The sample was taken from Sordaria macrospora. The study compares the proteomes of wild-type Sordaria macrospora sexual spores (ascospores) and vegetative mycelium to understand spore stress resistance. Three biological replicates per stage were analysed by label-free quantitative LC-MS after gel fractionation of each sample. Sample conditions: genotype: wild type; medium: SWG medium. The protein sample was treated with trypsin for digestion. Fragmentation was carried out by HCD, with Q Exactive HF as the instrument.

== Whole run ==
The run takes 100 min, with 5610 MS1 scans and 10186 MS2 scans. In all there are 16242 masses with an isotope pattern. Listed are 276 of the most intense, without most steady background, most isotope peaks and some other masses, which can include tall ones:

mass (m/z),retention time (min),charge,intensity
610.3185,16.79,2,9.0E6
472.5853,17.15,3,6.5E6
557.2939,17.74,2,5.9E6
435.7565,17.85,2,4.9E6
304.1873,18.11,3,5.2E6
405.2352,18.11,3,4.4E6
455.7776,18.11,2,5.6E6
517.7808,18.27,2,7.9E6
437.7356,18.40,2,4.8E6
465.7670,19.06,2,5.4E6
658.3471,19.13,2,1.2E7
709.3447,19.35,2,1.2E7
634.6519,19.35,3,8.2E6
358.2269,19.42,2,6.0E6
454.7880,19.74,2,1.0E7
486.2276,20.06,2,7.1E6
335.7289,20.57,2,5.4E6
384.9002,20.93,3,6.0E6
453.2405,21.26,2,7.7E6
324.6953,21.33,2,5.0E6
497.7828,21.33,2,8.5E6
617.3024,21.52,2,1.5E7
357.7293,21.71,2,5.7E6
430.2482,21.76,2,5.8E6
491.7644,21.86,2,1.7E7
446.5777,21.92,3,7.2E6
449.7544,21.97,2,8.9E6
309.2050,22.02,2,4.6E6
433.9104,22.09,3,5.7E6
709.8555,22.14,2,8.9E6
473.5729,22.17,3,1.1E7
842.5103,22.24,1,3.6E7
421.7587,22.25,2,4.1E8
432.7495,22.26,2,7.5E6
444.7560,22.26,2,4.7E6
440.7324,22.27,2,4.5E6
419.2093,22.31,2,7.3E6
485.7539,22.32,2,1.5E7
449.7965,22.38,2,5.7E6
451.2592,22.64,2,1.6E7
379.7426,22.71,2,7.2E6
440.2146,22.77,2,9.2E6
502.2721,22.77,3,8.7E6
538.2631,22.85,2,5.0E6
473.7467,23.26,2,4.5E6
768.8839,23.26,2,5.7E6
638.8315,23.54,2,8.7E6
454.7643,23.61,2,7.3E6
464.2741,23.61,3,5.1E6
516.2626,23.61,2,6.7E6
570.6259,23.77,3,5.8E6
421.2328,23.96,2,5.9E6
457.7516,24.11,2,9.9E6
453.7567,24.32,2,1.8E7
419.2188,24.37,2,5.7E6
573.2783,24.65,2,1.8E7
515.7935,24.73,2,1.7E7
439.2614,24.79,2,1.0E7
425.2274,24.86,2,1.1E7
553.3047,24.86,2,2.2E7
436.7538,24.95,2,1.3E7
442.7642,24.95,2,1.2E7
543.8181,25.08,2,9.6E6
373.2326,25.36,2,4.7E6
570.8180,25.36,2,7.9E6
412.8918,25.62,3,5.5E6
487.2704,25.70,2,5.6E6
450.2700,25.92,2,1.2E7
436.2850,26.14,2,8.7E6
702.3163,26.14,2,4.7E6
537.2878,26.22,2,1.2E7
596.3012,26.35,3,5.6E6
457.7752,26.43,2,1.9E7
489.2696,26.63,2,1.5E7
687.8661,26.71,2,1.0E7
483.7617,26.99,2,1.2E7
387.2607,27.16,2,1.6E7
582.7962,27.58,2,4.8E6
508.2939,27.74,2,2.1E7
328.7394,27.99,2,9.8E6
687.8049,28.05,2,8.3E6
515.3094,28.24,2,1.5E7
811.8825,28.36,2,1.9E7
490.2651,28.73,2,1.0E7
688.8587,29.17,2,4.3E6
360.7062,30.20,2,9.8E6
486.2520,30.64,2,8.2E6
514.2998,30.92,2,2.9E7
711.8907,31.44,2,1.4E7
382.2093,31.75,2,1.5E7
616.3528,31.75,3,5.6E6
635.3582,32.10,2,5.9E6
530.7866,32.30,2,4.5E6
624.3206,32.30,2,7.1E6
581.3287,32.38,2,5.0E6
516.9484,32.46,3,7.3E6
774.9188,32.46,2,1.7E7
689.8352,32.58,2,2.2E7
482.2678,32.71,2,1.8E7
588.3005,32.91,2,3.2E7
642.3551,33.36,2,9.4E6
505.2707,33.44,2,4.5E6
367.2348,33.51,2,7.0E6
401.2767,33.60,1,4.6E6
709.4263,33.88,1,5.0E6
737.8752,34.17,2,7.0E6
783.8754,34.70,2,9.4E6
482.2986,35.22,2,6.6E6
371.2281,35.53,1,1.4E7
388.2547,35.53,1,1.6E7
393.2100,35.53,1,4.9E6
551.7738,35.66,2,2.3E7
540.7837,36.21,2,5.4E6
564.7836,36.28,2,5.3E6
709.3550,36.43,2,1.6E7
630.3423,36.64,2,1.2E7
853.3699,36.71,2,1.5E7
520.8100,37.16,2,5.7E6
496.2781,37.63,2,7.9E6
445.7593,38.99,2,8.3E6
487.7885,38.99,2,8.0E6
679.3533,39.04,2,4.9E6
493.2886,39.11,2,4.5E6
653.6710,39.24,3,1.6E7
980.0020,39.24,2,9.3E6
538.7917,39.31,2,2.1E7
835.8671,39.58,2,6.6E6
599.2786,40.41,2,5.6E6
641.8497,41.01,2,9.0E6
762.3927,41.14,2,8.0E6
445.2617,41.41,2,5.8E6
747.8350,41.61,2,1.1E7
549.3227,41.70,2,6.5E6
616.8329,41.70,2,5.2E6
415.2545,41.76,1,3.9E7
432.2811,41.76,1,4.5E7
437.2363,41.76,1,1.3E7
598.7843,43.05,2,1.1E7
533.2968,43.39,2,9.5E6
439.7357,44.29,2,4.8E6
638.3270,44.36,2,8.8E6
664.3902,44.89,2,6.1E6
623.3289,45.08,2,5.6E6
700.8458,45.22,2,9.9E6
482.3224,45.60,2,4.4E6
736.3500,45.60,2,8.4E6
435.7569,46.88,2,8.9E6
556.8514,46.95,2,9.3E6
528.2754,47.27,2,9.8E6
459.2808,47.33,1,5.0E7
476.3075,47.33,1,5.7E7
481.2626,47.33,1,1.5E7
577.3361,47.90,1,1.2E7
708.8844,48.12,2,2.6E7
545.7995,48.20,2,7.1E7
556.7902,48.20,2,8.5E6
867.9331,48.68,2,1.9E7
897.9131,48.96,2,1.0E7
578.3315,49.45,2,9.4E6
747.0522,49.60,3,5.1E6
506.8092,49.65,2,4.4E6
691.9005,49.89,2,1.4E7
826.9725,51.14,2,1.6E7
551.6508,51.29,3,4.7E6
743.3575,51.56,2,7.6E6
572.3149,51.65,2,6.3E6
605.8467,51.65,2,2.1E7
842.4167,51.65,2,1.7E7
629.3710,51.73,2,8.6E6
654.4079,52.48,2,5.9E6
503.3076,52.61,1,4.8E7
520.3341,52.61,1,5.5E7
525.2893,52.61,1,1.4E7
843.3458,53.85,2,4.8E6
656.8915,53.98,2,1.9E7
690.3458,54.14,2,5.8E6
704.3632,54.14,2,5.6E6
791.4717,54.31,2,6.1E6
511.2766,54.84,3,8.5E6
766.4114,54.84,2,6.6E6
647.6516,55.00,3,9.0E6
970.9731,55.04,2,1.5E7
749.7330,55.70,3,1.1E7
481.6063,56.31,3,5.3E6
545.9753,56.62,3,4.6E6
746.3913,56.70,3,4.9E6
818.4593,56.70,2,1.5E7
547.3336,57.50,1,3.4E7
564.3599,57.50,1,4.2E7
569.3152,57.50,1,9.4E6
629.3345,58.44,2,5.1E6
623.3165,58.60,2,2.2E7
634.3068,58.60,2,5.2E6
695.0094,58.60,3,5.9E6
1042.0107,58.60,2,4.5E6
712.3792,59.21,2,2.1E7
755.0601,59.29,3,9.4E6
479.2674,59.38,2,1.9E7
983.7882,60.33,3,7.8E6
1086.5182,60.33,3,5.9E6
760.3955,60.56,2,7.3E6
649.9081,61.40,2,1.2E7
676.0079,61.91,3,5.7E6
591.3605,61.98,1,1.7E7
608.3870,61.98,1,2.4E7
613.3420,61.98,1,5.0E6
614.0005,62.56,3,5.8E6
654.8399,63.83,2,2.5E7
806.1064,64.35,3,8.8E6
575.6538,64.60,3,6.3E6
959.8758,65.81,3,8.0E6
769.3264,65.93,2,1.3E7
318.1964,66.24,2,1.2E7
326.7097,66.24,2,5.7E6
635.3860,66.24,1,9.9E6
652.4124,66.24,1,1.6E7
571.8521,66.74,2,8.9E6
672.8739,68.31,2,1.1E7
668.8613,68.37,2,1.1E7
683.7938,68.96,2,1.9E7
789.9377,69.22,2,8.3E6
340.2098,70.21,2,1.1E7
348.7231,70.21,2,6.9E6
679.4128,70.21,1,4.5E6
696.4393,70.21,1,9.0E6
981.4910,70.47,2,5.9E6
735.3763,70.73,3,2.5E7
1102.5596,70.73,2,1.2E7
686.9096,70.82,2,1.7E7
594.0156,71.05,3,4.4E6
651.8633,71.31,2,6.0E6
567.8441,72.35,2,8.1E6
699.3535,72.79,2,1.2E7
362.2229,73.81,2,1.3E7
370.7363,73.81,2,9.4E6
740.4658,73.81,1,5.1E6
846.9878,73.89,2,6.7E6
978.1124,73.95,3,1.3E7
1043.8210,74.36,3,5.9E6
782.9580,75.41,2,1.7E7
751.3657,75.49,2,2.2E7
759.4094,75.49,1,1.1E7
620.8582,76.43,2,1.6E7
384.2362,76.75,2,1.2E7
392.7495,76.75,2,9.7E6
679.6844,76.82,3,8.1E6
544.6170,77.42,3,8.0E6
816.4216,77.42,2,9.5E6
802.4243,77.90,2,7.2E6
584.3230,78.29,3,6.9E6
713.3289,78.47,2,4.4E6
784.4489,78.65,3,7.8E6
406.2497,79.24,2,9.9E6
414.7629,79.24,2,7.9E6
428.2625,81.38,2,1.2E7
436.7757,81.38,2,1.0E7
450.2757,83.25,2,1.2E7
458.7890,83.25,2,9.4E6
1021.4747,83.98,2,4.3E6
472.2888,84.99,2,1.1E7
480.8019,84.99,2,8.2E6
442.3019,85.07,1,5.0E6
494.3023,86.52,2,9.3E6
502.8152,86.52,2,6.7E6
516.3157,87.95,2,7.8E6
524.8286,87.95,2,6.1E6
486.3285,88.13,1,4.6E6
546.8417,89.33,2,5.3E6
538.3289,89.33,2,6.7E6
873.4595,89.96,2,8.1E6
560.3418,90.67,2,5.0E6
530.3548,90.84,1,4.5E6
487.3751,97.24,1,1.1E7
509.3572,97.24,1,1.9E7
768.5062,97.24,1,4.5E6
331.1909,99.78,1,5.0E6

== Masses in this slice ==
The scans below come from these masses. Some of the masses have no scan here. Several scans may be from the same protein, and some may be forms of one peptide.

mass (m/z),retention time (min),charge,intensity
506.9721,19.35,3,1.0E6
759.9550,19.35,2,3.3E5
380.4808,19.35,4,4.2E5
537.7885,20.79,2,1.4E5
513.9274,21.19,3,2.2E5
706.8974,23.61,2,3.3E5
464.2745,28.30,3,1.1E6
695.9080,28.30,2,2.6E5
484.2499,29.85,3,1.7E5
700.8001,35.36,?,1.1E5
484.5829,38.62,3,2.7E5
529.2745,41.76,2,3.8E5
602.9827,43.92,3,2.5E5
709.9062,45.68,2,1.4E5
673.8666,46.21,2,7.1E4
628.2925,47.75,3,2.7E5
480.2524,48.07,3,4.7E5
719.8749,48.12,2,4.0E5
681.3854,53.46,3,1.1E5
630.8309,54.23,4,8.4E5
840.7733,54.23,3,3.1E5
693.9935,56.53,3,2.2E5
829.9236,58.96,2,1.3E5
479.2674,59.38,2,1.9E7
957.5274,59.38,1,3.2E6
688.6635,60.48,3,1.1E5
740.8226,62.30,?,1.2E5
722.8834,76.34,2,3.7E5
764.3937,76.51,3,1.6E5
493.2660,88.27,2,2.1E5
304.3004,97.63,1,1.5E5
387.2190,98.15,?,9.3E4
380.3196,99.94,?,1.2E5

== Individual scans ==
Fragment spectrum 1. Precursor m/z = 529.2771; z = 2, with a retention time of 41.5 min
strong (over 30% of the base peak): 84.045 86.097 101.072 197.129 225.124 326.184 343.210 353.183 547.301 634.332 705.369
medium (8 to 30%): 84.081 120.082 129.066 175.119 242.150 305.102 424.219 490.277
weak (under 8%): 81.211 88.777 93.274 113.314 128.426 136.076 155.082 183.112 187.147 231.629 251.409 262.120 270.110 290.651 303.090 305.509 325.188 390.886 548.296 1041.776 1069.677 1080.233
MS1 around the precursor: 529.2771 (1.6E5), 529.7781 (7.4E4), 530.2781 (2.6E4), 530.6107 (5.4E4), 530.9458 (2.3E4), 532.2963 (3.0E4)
Interpretation: [-17.0265]-QIQASGFPAR
How sure: 99%
Protein: guanylate kinase (SMACR_01050, A0A8S8ZW15)
Peak labels:
  84.045 a(1)
  86.097 immonium L/I
  101.072 immonium Q
  120.082 immonium F
  175.119 y(1)
  197.129 a(2)
  225.124 b(2)
  242.150 int IQ
  325.188 a(3)
  326.184 y(3)-NH3
  343.210 y(3)
  353.183 b(3)
  424.219 b(4)
  490.277 y(4)
  547.301 y(5)
  634.332 y(6)
  705.369 y(7)

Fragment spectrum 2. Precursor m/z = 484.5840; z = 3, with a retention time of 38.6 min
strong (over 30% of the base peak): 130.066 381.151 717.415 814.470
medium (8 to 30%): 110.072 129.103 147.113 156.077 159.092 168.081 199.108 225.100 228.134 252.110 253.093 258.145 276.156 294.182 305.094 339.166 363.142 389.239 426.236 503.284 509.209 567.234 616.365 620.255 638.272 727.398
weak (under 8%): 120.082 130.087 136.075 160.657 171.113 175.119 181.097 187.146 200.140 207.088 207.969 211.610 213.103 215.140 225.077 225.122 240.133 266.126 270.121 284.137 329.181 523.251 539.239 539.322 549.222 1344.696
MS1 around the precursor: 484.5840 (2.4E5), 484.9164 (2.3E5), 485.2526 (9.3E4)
Interpretation: N[+0.9840]HQWAPTLNIEK
How sure: 90%
Not ruled out: NHQ[+0.9840]WAPTLNIEK - 5%
Same sequence; the site is what is uncertain.
Protein: Large ribosomal subunit protein uL15 (SMACR_02651, A0A8S9A377)
Peak labels (first sequence):
  110.072 immonium H
  129.103 y(1)-H2O
  130.066 y(2)-NH3++
  130.087 y(1)-NH3
  147.113 y(1)
  159.092 immonium W
  171.113 int PT-CO
  181.097 int PT-H2O
  187.146 int TL-CO
  199.108 int PT
  200.140 int LN-CO
  215.140 int TL
  225.100 a(2)
  228.134 int LN
  253.093 b(2)
  258.145 y(2)-H2O
  266.126 int HQ
  276.156 y(2)
  329.181 int TLN
  363.142 b(3)-H2O
  381.151 b(3)
  389.239 y(3)
  426.236 int PTLN
  503.284 y(4)
  523.251 b(9)-H2O++
  539.239 a(4)
  539.322 int PTLNI
  549.222 b(4)-H2O
  567.234 b(4)
  616.365 y(5)
  620.255 b(5)-H2O
  638.272 b(5)
  717.415 y(6)
  814.470 y(7)

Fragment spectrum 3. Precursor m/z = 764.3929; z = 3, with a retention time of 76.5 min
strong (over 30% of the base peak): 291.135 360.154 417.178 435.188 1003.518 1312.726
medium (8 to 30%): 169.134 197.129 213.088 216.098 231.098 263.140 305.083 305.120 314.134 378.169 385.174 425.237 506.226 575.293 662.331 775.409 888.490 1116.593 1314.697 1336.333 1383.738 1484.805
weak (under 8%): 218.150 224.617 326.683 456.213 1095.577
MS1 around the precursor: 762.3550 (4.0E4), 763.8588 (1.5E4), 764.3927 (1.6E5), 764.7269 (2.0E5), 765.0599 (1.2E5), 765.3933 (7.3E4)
Interpretation: [+27.9949]-YVSGAATETAPVIDLLSHGYAK
How sure: 90%
Protein: Large ribosomal subunit protein uL15 (SMACR_02651, A0A8S9A377)
Peak labels:
  169.134 int PV-CO
  197.129 int PV
  213.088 int TE-H2O
  216.098 int SGA
  218.150 y(2)
  231.098 int TE
  263.140 a(2)
  291.135 b(2)
  360.154 b(3)-H2O
  378.169 b(3)
  417.178 b(4)-H2O
  425.237 int PVID
  435.188 b(4)
  506.226 b(5)
  575.293 y(5)
  662.331 y(6)
  775.409 y(7)
  888.490 y(8)
  1003.518 y(9)
  1116.593 y(10)
  1312.726 y(12)
  1383.738 y(13)
  1484.805 y(14)

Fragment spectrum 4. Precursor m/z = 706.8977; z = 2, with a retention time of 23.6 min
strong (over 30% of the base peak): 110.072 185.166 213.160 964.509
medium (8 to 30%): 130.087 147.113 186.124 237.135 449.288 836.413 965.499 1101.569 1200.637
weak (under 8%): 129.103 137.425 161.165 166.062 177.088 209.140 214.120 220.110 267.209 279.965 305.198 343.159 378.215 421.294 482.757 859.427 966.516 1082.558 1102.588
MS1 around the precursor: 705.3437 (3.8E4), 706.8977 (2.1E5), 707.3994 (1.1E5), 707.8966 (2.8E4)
Interpretation: VIVHPLNTEGALK and a sodium ion in place of a proton (+21.982 Da), position not fixed by the fragments
How sure: 40%
Protein: Large ribosomal subunit protein uL23 N-terminal domain-containing protein (SMACR_07091, A0A8S8ZJ41), if the peptide is right
Peak labels:
  110.072 immonium H
  129.103 y(1)-H2O
  130.087 y(1)-NH3
  147.113 y(1)
  185.166 a(2)
  209.140 int VH-CO
  213.160 b(2)
  237.135 int VH
  421.294 a(4)
  449.288 b(4)
  482.757 y(9)++
  964.509 y(9)
  1082.558 b(10)
  1101.569 y(10)
  1200.637 y(11)

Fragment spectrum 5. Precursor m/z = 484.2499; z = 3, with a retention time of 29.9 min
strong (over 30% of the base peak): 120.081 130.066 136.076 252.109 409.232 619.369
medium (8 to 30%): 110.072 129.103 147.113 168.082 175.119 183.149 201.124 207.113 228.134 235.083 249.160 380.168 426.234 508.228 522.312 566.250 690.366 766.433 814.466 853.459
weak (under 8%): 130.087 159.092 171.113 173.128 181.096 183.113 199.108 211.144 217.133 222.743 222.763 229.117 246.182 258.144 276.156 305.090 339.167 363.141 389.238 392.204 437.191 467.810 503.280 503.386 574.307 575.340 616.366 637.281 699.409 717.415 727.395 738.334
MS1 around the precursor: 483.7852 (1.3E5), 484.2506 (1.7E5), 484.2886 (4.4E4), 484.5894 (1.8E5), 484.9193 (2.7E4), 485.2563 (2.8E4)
Relative to scan 2, the neutral mass is about 1.00 Da lighter. Recurring here: scan 2's y(1), y(2), y(3), y(4), y(5), y(6) and y(7). Moved by the same mass: that scan's b(5) to 637.281.
Interpretation: NHQWAPTLNIEK
How sure: 90%
Protein: Large ribosomal subunit protein uL15 (SMACR_02651, A0A8S9A377)
Peak labels:
  110.072 immonium H
  129.103 y(1)-H2O
  130.066 y(2)-NH3++
  130.087 y(1)-NH3
  147.113 y(1)
  159.092 immonium W
  235.083 b(2)-NH3
  252.109 b(2)
  258.144 y(2)-H2O
  276.156 y(2)
  363.141 b(3)-NH3
  380.168 b(3)
  389.238 y(3)
  426.234 int PTLN
  503.280 y(4)
  566.250 b(4)
  616.366 y(5)
  637.281 b(5)
  699.409 y(6)-H2O
  717.415 y(6)
  814.466 y(7)

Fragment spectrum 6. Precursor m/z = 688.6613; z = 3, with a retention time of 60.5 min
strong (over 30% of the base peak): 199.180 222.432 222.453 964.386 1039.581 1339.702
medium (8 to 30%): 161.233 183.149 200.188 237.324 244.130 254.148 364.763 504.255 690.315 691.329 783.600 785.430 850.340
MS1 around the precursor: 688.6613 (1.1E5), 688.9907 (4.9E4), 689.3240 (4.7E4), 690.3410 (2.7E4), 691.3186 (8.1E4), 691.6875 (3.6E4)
Interpretation: M[+15.9949]TLGLPVGAIMNC[+57.0215]ADNSGAR
How sure: 55%
Not ruled out: MTLGLPVGAIM[+15.9949]NC[+57.0215]ADNSGAR - 35%
Same sequence; the site is what is uncertain.
Protein: 60S ribosomal protein L23 (SMACR_00562, A0A8S8ZX71)
Peak labels (first sequence):
  254.148 int PVG
  504.255 y(5)
  690.315 y(7)
  785.430 b(8)
  850.340 y(8)
  964.386 y(9)

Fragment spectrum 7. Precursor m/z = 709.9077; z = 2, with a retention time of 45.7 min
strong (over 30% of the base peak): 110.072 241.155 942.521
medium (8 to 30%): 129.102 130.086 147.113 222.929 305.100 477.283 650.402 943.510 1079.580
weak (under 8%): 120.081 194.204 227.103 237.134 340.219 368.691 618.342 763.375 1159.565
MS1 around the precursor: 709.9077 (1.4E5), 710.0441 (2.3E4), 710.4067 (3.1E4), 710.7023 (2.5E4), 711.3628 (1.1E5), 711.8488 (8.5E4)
Interpretation: [+27.9949]-VIVHPLNTEGALK
How sure: 35%
Protein: Large ribosomal subunit protein uL23 N-terminal domain-containing protein (SMACR_07091, A0A8S8ZJ41), if the peptide is right
Peak labels:
  110.072 immonium H
  129.102 y(1)-H2O
  130.086 y(1)-NH3
  147.113 y(1)
  237.134 int VH
  241.155 b(2)
  340.219 b(3)
  477.283 b(4)
  618.342 y(6)
  942.521 y(9)
  1079.580 y(10)

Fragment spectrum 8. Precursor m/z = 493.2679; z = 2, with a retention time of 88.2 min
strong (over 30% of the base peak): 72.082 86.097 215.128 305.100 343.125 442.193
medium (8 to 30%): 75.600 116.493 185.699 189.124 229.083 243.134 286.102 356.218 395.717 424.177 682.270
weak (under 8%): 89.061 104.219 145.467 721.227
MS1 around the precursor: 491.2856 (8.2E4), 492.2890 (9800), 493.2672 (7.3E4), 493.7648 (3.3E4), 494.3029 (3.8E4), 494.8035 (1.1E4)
Interpretation: [+27.9949]-EAGGVIELVA
How sure: 90%
Protein: Large ribosomal subunit protein uL15 (SMACR_02651, A0A8S9A377)
Peak labels:
  72.082 immonium V
  86.097 immonium L/I
  189.124 y(2)
  229.083 b(2)
  243.134 int IE
  286.102 b(3)
  343.125 b(4)
  356.218 int IEL
  424.177 b(5)-H2O
  442.193 b(5)

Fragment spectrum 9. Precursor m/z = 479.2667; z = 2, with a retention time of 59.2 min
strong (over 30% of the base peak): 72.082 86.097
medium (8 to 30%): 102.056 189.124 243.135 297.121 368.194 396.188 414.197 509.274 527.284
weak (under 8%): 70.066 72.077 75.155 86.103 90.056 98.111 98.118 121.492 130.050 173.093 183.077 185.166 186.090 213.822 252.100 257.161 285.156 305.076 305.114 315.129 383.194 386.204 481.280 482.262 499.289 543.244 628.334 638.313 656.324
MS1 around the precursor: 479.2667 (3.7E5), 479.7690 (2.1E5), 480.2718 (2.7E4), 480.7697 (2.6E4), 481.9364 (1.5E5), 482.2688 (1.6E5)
Compared with scan 8, this peptide measures about 28.00 Da lighter. Shared peaks include scan 8's y(2). Moved by the same mass: that scan's b(4) to 315.129, b(5) to 414.197.
Interpretation: EAGGVIELVA
How sure: 99%
Protein: Large ribosomal subunit protein uL15 (SMACR_02651, A0A8S9A377)
Peak labels:
  72.082 immonium V
  86.097 immonium L/I
  90.056 y(1)
  102.056 a(1)
  173.093 a(2)
  183.077 b(2)-H2O
  189.124 y(2)
  243.135 int IE
  285.156 int AGGV
  297.121 b(4)-H2O
  315.129 b(4)
  386.204 a(5)
  396.188 b(5)-H2O
  414.197 b(5)
  499.289 a(6)
  509.274 b(6)-H2O
  527.284 b(6)
  628.334 a(7)
  638.313 b(7)-H2O
  656.324 b(7)

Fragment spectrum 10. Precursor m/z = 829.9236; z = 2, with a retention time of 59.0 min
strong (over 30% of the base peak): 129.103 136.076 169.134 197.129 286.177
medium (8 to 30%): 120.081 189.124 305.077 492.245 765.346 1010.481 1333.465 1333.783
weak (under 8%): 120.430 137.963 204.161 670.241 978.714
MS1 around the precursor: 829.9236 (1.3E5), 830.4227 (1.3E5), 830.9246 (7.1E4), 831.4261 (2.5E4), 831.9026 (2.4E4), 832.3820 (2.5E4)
Interpretation: AYKELEEFVYTPVA
How sure: 90%
Protein: guanylate kinase (SMACR_01050, A0A8S8ZW15)
Peak labels:
  120.081 immonium F
  136.076 immonium Y
  189.124 y(2)
  286.177 y(3)
  492.245 b(4)
  1010.481 b(8)

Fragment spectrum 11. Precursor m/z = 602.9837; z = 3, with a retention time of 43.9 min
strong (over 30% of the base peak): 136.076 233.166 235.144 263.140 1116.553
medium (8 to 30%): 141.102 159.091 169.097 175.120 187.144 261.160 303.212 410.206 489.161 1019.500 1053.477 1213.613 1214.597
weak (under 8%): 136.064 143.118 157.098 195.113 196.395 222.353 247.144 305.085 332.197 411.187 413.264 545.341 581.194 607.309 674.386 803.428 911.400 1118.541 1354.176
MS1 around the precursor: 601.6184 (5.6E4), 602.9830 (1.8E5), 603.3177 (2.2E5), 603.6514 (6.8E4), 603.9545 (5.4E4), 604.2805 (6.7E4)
Interpretation: YVFIAPPSEEELEKR
How sure: 99%
Protein: guanylate kinase (SMACR_01050, A0A8S8ZW15)
Peak labels:
  136.076 immonium Y
  141.102 int AP-CO
  169.097 int AP
  175.120 y(1)
  195.113 int PP
  233.166 int FI-CO
  235.144 a(2)
  247.144 int VF
  261.160 int FI
  263.140 b(2)
  303.212 y(2)
  332.197 int FIA
  410.206 b(3)
  411.187 int PPSE
  545.341 y(4)
  607.309 y(10)++
  674.386 y(5)
  803.428 y(6)
  1019.500 y(8)
  1116.553 y(9)
  1213.613 y(10)

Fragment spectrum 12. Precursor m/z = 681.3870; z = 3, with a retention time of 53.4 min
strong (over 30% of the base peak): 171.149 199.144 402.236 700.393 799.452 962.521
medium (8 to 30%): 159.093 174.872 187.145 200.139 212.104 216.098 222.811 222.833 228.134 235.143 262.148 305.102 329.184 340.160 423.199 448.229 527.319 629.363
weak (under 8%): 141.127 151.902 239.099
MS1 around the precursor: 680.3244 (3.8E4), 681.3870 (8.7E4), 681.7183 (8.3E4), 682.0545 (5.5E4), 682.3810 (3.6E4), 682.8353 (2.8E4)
Interpretation: VVTNLPNQTLYVANLPSAK
How sure: 90%
Protein: RRM domain-containing protein (SMACR_04840, A0A8S8ZRJ9)
Peak labels:
  171.149 a(2)
  199.144 b(2)
  200.139 y(2)-H2O
  212.104 int PN
  216.098 int TN
  228.134 int NL
  329.184 int TNL
  340.160 int PNQ
  402.236 y(4)
  527.319 b(5)
  629.363 y(6)
  700.393 y(7)
  799.452 y(8)
  962.521 y(9)

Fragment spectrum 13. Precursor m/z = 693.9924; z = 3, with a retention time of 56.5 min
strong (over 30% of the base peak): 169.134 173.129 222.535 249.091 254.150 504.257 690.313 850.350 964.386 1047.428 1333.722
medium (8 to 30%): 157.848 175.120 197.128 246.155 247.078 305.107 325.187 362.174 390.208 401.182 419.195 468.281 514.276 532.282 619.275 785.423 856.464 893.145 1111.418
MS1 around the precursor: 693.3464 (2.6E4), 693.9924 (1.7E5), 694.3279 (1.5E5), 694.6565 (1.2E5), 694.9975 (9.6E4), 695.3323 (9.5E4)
Interpretation: M[+15.9949]TLGLPVGAIM[+15.9949]NC[+57.0215]ADNSGAR
How sure: 99%
Protein: 60S ribosomal protein L23 (SMACR_00562, A0A8S8ZX71)
Peak labels:
  169.134 int PV-CO
  175.120 y(1)
  197.128 int PV
  246.155 y(2)
  249.091 b(2)
  254.150 int PVG
  325.187 int PVGA
  362.174 b(3)
  390.208 y(4)
  401.182 b(4)-H2O
  419.195 b(4)
  468.281 b(5)-CH4SO
  504.257 y(5)
  514.276 b(5)-H2O
  532.282 b(5)
  619.275 y(6)
  690.313 y(7)
  785.423 b(8)
  850.350 y(8)
  856.464 b(9)
  964.386 y(9)
  1047.428 y(10)-CH4SO
  1111.418 y(10)

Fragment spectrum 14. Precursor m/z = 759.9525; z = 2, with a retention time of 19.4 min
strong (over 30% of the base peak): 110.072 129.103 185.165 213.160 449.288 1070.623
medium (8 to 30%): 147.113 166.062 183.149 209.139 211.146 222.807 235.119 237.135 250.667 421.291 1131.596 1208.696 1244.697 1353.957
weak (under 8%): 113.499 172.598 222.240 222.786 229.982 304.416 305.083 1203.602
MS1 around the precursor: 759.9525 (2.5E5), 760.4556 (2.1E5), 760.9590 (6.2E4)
Interpretation: VIVHPLNTEGALKK
How sure: 90%
Protein: Large ribosomal subunit protein uL23 N-terminal domain-containing protein (SMACR_07091, A0A8S8ZJ41)
Peak labels:
  110.072 immonium H
  129.103 y(1)-H2O
  147.113 y(1)
  183.149 int PL-CO
  185.165 a(2)
  209.139 int VH-CO
  211.146 int PL
  213.160 b(2)
  235.119 int HP
  237.135 int VH
  421.291 a(4)
  449.288 b(4)
  1070.623 y(10)
  1244.697 b(12)

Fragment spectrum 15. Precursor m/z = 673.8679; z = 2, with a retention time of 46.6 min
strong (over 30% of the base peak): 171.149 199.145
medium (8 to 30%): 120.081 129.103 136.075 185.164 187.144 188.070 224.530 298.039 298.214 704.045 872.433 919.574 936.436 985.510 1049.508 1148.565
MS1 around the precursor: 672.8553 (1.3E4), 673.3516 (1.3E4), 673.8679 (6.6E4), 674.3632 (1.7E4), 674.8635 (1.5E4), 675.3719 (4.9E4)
Interpretation: VVVLDIEM[+15.9949]EGVK
How sure: 90%
Protein: guanylate kinase (SMACR_01050, A0A8S8ZW15)
Peak labels:
  129.103 y(1)-H2O
  171.149 a(2)
  199.145 b(2)
  298.214 b(3)
  872.433 y(8)-CH4SO
  936.436 y(8)
  1049.508 y(9)

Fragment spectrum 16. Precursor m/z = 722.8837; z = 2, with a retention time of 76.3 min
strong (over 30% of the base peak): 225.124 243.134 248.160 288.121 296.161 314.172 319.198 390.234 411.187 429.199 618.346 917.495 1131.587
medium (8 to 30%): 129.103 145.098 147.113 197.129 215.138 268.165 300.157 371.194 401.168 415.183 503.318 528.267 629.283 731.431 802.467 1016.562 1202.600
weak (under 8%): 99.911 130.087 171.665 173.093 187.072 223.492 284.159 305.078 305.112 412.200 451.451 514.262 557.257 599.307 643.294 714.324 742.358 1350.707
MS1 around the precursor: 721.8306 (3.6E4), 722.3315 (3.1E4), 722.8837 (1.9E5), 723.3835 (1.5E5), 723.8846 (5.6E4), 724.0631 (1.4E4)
Interpretation: [+27.9949]-LTADVDALDIAATK
How sure: 90%
Protein: Large ribosomal subunit protein uL23 N-terminal domain-containing protein (SMACR_07091, A0A8S8ZJ41)
Peak labels:
  129.103 y(1)-H2O
  130.087 y(1)-NH3
  145.098 int TA-CO
  147.113 y(1)
  173.093 int TA
  187.072 int AD
  215.138 a(2)
  225.124 b(2)-H2O
  243.134 b(2)
  248.160 y(2)
  288.121 int TAD
  296.161 b(3)-H2O
  300.157 int DAL
  314.172 b(3)
  319.198 y(3)
  371.194 int DIAA
  390.234 y(4)
  401.168 int ADVD
  411.187 b(4)-H2O
  415.183 int DALD
  429.199 b(4)
  503.318 y(5)
  528.267 b(5)
  618.346 y(6)
  643.294 b(6)
  714.324 b(7)
  731.431 y(7)
  802.467 y(8)
  917.495 y(9)
  1016.562 y(10)
  1131.587 y(11)

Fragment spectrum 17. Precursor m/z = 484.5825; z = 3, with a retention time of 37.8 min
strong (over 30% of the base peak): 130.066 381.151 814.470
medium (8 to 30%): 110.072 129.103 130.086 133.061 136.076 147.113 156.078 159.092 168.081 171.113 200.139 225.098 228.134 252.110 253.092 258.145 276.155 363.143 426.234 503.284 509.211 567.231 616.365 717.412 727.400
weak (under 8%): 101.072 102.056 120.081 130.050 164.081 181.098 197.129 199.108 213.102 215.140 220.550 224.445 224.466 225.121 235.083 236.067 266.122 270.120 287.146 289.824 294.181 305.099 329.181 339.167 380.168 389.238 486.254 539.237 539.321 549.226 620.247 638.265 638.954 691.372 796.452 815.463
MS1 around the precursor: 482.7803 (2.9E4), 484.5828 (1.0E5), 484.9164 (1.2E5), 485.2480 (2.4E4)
Same precursor as scan 2. The peaks in common include that scan's b(5), y(1), y(2), y(3), y(4), y(5), y(6) and y(7).
Interpretation: N[+0.9840]HQWAPTLNIEK
How sure: 95%
Protein: Large ribosomal subunit protein uL15 (SMACR_02651, A0A8S9A377)
Peak labels:
  101.072 immonium Q
  102.056 immonium E
  110.072 immonium H
  129.103 y(1)-H2O
  130.066 y(2)-NH3++
  130.086 y(1)-NH3
  147.113 y(1)
  159.092 immonium W
  171.113 int PT-CO
  181.098 int PT-H2O
  197.129 int TL-H2O
  199.108 int PT
  200.139 int LN-CO
  215.140 int TL
  225.098 a(2)
  228.134 int LN
  235.083 b(2)-H2O
  236.067 b(2)-NH3
  253.092 b(2)
  258.145 y(2)-H2O
  266.122 int HQ
  276.155 y(2)
  329.181 int TLN
  363.143 b(3)-H2O
  381.151 b(3)
  389.238 y(3)
  426.234 int PTLN
  486.254 y(4)-NH3
  503.284 y(4)
  539.237 a(4)
  539.321 int PTLNI
  567.231 b(4)
  616.365 y(5)
  638.265 b(5)
  717.412 y(6)
  796.452 y(7)-H2O
  814.470 y(7)

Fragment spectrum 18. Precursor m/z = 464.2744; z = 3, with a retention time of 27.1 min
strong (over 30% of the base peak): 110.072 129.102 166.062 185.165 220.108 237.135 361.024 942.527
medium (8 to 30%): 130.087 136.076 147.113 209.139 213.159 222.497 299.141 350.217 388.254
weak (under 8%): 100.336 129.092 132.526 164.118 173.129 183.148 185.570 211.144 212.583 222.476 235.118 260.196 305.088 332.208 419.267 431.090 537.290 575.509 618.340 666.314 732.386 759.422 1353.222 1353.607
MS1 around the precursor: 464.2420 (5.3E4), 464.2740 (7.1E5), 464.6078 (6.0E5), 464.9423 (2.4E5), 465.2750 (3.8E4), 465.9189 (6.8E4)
Compared with scan 14, the neutral mass is about 128.09 Da lighter. Shared peaks include that scan's b(2) and y(1). Shifted by that mass: that scan's y(10) to 942.527 (y(9) here).
Interpretation: VIVHPLNTEGALK
How sure: 98%
Protein: Large ribosomal subunit protein uL23 N-terminal domain-containing protein (SMACR_07091, A0A8S8ZJ41)
Peak labels:
  110.072 immonium H
  129.102 y(1)-H2O
  130.087 y(1)-NH3
  147.113 y(1)
  183.148 int PL-CO
  185.165 a(2)
  209.139 int VH-CO
  211.144 int PL
  213.159 b(2)
  235.118 int HP
  237.135 int VH
  260.196 y(2)
  350.217 int IVH
  388.254 y(4)
  618.340 y(6)
  732.386 y(7)
  942.527 y(9)

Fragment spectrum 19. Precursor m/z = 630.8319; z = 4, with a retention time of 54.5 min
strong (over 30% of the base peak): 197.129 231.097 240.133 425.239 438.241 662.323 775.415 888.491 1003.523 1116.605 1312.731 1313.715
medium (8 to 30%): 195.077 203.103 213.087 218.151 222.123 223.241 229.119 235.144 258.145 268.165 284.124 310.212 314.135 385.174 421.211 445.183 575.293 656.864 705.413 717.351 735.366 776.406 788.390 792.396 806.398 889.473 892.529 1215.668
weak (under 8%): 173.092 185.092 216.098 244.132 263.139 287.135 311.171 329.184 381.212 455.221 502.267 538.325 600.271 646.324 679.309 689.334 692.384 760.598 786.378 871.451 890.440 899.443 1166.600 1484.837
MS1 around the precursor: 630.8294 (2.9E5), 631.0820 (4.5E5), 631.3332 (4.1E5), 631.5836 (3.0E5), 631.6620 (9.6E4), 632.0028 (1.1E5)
Compared with scan 3, this peptide measures about 229.14 Da heavier. Recurring here: that scan's y(5), y(6), y(7), y(8), y(9), y(10), y(12) and y(14). Moved by the same mass: scan 3's b(5) to 735.366 (b(7) here).
Interpretation: EKYVSGAATETAPVIDLLSHGYAK
How sure: 99%
Protein: Large ribosomal subunit protein uL15 (SMACR_02651, A0A8S9A377)
Peak labels:
  173.092 int AT
  197.129 int PV
  203.103 int TE-CO
  213.087 int TE-H2O
  216.098 int SGA
  218.151 y(2)
  229.119 int ID
  231.097 int TE
  235.144 int YV-CO
  240.133 b(2)-H2O
  244.132 int VSG
  258.145 b(2)
  263.139 int YV
  268.165 int APV
  287.135 int SGAA
  310.212 int PVI
  381.212 y(3)
  421.211 b(3)
  425.239 int PVID
  438.241 y(4)
  445.183 int SHGY
  502.267 y(9)++
  538.325 int PVIDL
  575.293 y(5)
  646.324 b(6)-H2O
  656.864 y(12)++
  662.323 y(6)
  692.384 y(13)++
  717.351 b(7)-H2O
  735.366 b(7)
  775.415 y(7)
  788.390 b(8)-H2O
  806.398 b(8)
  871.451 y(8)-NH3
  888.491 y(8)
  890.440 b(9)-NH3
  1003.523 y(9)
  1116.605 y(10)
  1215.668 y(11)
  1312.731 y(12)
  1484.837 y(14)

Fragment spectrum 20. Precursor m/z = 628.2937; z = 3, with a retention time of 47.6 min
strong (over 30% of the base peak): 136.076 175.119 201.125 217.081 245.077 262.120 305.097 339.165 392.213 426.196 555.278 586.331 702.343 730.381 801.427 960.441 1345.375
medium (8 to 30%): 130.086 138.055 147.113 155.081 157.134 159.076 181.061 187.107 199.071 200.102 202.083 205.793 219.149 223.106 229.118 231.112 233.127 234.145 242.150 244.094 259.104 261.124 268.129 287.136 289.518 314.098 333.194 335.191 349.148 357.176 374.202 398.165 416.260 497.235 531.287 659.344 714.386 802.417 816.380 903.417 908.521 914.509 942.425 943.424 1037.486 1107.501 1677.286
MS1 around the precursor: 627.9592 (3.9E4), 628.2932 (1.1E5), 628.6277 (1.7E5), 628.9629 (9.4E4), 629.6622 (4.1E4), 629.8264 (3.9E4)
Interpretation: GGFVESAQFGSNFYGTSK
How sure: 99%
Protein: guanylate kinase (SMACR_01050, A0A8S8ZW15)
Peak labels:
  130.086 y(1)-NH3
  136.076 immonium Y
  147.113 y(1)
  234.145 y(2)
  259.104 int GSN
  262.120 b(3)
  287.136 int SAQ
  335.191 y(3)
  349.148 int SNF
  374.202 y(4)-H2O
  392.213 y(4)
  555.278 y(5)
  702.343 y(6)
  816.380 y(7)
  903.417 y(8)
  942.425 y(9)-H2O
  943.424 y(9)-NH3
  960.441 y(9)
  1107.501 y(10)

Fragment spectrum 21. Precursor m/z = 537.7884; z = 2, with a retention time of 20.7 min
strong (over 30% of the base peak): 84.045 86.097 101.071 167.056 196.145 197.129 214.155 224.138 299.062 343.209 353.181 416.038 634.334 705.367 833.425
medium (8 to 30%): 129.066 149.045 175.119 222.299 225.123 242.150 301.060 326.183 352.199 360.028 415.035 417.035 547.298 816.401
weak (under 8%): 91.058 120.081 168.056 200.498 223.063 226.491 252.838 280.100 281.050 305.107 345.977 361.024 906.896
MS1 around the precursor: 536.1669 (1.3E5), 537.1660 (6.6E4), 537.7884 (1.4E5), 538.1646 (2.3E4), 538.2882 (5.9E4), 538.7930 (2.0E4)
Compared with scan 1, this peptide measures about 17.02 Da heavier. Shared peaks include scan 1's y(1), y(3), y(5), y(6) and y(7). Shifted by that mass: that scan's b(2) to 242.150.
Interpretation: QIQASGFPAR
How sure: 99%
Protein: guanylate kinase (SMACR_01050, A0A8S8ZW15)
Peak labels:
  84.045 immonium Q-NH3
  86.097 immonium L/I
  101.071 a(1)
  120.081 immonium F
  175.119 y(1)
  214.155 a(2)
  224.138 b(2)-H2O
  225.123 b(2)-NH3
  242.150 b(2)
  326.183 y(3)-NH3
  343.209 y(3)
  352.199 b(3)-H2O
  547.298 y(5)
  634.334 y(6)
  705.367 y(7)
  816.401 y(8)-NH3
  833.425 y(8)

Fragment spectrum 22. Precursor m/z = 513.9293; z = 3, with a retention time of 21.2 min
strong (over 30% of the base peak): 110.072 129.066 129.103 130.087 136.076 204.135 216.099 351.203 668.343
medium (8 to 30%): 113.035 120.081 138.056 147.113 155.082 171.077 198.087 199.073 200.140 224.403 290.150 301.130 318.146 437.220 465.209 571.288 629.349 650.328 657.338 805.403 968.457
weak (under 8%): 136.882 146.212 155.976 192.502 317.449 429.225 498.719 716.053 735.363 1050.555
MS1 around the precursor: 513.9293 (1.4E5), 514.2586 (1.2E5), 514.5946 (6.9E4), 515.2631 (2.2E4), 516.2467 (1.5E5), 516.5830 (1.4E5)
Interpretation: TNLDKYHPGYFGK
How sure: 90%
Protein: Large ribosomal subunit protein uL15 (SMACR_02651, A0A8S9A377)
Peak labels:
  110.072 immonium H
  120.081 immonium F
  129.103 y(1)-H2O
  130.087 y(1)-NH3
  136.076 immonium Y
  147.113 y(1)
  155.082 int PG
  198.087 b(2)-H2O
  199.073 b(2)-NH3
  204.135 y(2)
  216.099 b(2)
  301.130 int YH
  318.146 int PGY
  351.203 y(3)
  429.225 int KYH
  571.288 y(5)
  668.343 y(6)
  735.363 b(6)
  805.403 y(7)
  968.457 y(8)

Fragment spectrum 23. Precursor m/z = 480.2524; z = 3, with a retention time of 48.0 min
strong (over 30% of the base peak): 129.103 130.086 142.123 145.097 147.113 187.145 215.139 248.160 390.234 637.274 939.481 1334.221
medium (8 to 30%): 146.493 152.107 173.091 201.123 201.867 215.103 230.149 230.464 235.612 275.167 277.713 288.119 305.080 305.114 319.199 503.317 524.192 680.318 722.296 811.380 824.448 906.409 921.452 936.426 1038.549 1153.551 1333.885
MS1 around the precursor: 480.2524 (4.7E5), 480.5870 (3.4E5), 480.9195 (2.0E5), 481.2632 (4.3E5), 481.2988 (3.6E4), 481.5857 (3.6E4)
Relative to scan 16, this peptide measures about 6.02 Da lighter. The peaks in common include scan 16's y(1), y(2), y(3), y(4) and y(5).
Interpretation: LTADVDALDIAATK, carrying a sodium ion in place of a proton (+21.982 Da) at an undetermined site
How sure: 90%
Protein: Large ribosomal subunit protein uL23 N-terminal domain-containing protein (SMACR_07091, A0A8S8ZJ41)
Peak labels:
  129.103 y(1)-H2O
  130.086 y(1)-NH3
  145.097 int TA-CO
  147.113 y(1)
  173.091 int TA
  187.145 a(2)
  215.103 int DV
  215.139 b(2)
  230.149 y(2)-H2O
  248.160 y(2)
  288.119 int TAD
  319.199 y(3)
  390.234 y(4)
  503.317 y(5)
  824.448 y(8)
  921.452 y(9)-H2O
  936.426 b(9)
  939.481 y(9)
  1038.549 y(10)
  1153.551 y(11)

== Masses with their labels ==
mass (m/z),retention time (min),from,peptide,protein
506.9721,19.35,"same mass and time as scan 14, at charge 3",VIVHPLNTEGALKK,Large ribosomal subunit protein uL23 N-terminal domain-containing protein (A0A8S8ZJ41)
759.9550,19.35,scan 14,VIVHPLNTEGALKK,Large ribosomal subunit protein uL23 N-terminal domain-containing protein (A0A8S8ZJ41)
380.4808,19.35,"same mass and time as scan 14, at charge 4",VIVHPLNTEGALKK,Large ribosomal subunit protein uL23 N-terminal domain-containing protein (A0A8S8ZJ41)
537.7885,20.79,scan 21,QIQASGFPAR,guanylate kinase (A0A8S8ZW15)
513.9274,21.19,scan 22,TNLDKYHPGYFGK,Large ribosomal subunit protein uL15 (A0A8S9A377)
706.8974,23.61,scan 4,"VIVHPLNTEGALK, carrying a sodium ion in place of a proton (+21.982 Da) at an undetermined site (only a guess)","Large ribosomal subunit protein uL23 N-terminal domain-containing protein (A0A8S8ZJ41), if the peptide is right"
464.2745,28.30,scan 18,VIVHPLNTEGALK,Large ribosomal subunit protein uL23 N-terminal domain-containing protein (A0A8S8ZJ41)
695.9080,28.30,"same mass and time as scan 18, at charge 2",VIVHPLNTEGALK,Large ribosomal subunit protein uL23 N-terminal domain-containing protein (A0A8S8ZJ41)
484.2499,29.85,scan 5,NHQWAPTLNIEK,Large ribosomal subunit protein uL15 (A0A8S9A377)
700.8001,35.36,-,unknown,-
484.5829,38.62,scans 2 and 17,N[+0.9840]HQWAPTLNIEK,Large ribosomal subunit protein uL15 (A0A8S9A377)
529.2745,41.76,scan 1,[-17.0265]-QIQASGFPAR,guanylate kinase (A0A8S8ZW15)
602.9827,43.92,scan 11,YVFIAPPSEEELEKR,guanylate kinase (A0A8S8ZW15)
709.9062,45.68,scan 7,[+27.9949]-VIVHPLNTEGALK (only a guess),"Large ribosomal subunit protein uL23 N-terminal domain-containing protein (A0A8S8ZJ41), if the peptide is right"
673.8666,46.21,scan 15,VVVLDIEM[+15.9949]EGVK,guanylate kinase (A0A8S8ZW15)
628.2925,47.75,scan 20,GGFVESAQFGSNFYGTSK,guanylate kinase (A0A8S8ZW15)
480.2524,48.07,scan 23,LTADVDALDIAATK with a sodium ion in place of a proton (+21.982 Da) (unlocalised),Large ribosomal subunit protein uL23 N-terminal domain-containing protein (A0A8S8ZJ41)
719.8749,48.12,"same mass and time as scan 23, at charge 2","LTADVDALDIAATK and a sodium ion in place of a proton (+21.982 Da), position not fixed by the fragments",Large ribosomal subunit protein uL23 N-terminal domain-containing protein (A0A8S8ZJ41)
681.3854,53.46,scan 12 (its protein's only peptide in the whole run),VVTNLPNQTLYVANLPSAK,RRM domain-containing protein (A0A8S8ZRJ9) (rests on one peptide)
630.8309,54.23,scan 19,EKYVSGAATETAPVIDLLSHGYAK,Large ribosomal subunit protein uL15 (A0A8S9A377)
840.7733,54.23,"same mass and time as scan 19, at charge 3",EKYVSGAATETAPVIDLLSHGYAK,Large ribosomal subunit protein uL15 (A0A8S9A377)
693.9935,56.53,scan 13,M[+15.9949]TLGLPVGAIM[+15.9949]NC[+57.0215]ADNSGAR,60S ribosomal protein L23 (A0A8S8ZX71)
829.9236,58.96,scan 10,AYKELEEFVYTPVA,guanylate kinase (A0A8S8ZW15)
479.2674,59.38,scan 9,EAGGVIELVA,Large ribosomal subunit protein uL15 (A0A8S9A377)
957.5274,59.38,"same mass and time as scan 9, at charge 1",EAGGVIELVA,Large ribosomal subunit protein uL15 (A0A8S9A377)
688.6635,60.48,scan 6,M[+15.9949]TLGLPVGAIMNC[+57.0215]ADNSGAR (site uncertain),60S ribosomal protein L23 (A0A8S8ZX71)
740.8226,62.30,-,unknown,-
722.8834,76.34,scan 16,[+27.9949]-LTADVDALDIAATK,Large ribosomal subunit protein uL23 N-terminal domain-containing protein (A0A8S8ZJ41)
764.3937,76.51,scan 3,[+27.9949]-YVSGAATETAPVIDLLSHGYAK,Large ribosomal subunit protein uL15 (A0A8S9A377)
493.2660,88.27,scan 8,[+27.9949]-EAGGVIELVA,Large ribosomal subunit protein uL15 (A0A8S9A377)
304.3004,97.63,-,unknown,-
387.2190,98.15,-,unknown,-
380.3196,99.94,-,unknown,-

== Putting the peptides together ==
- Scans 1, 10, 11, 15, 20 and 21: 5 peptides of guanylate kinase (SMACR_01050, A0A8S8ZW15). These scans cover residues 92-109, 121-157 and 200-213 of its 213 residues.
- Scans 2, 3, 5, 8, 9, 17, 19 and 22: 5 peptides of Large ribosomal subunit protein uL15 (SMACR_02651, A0A8S9A377). These scans cover residues 43-55, 66-77, 88-111 and 140-149 of its 149 residues.
- Scans 14, 16, 18 and 23: 3 peptides of Large ribosomal subunit protein uL23 N-terminal domain-containing protein (SMACR_07091, A0A8S8ZJ41). These scans cover residues 75-88 and 139-152 of its 156 residues. Scans 4 and 7 may belong here too.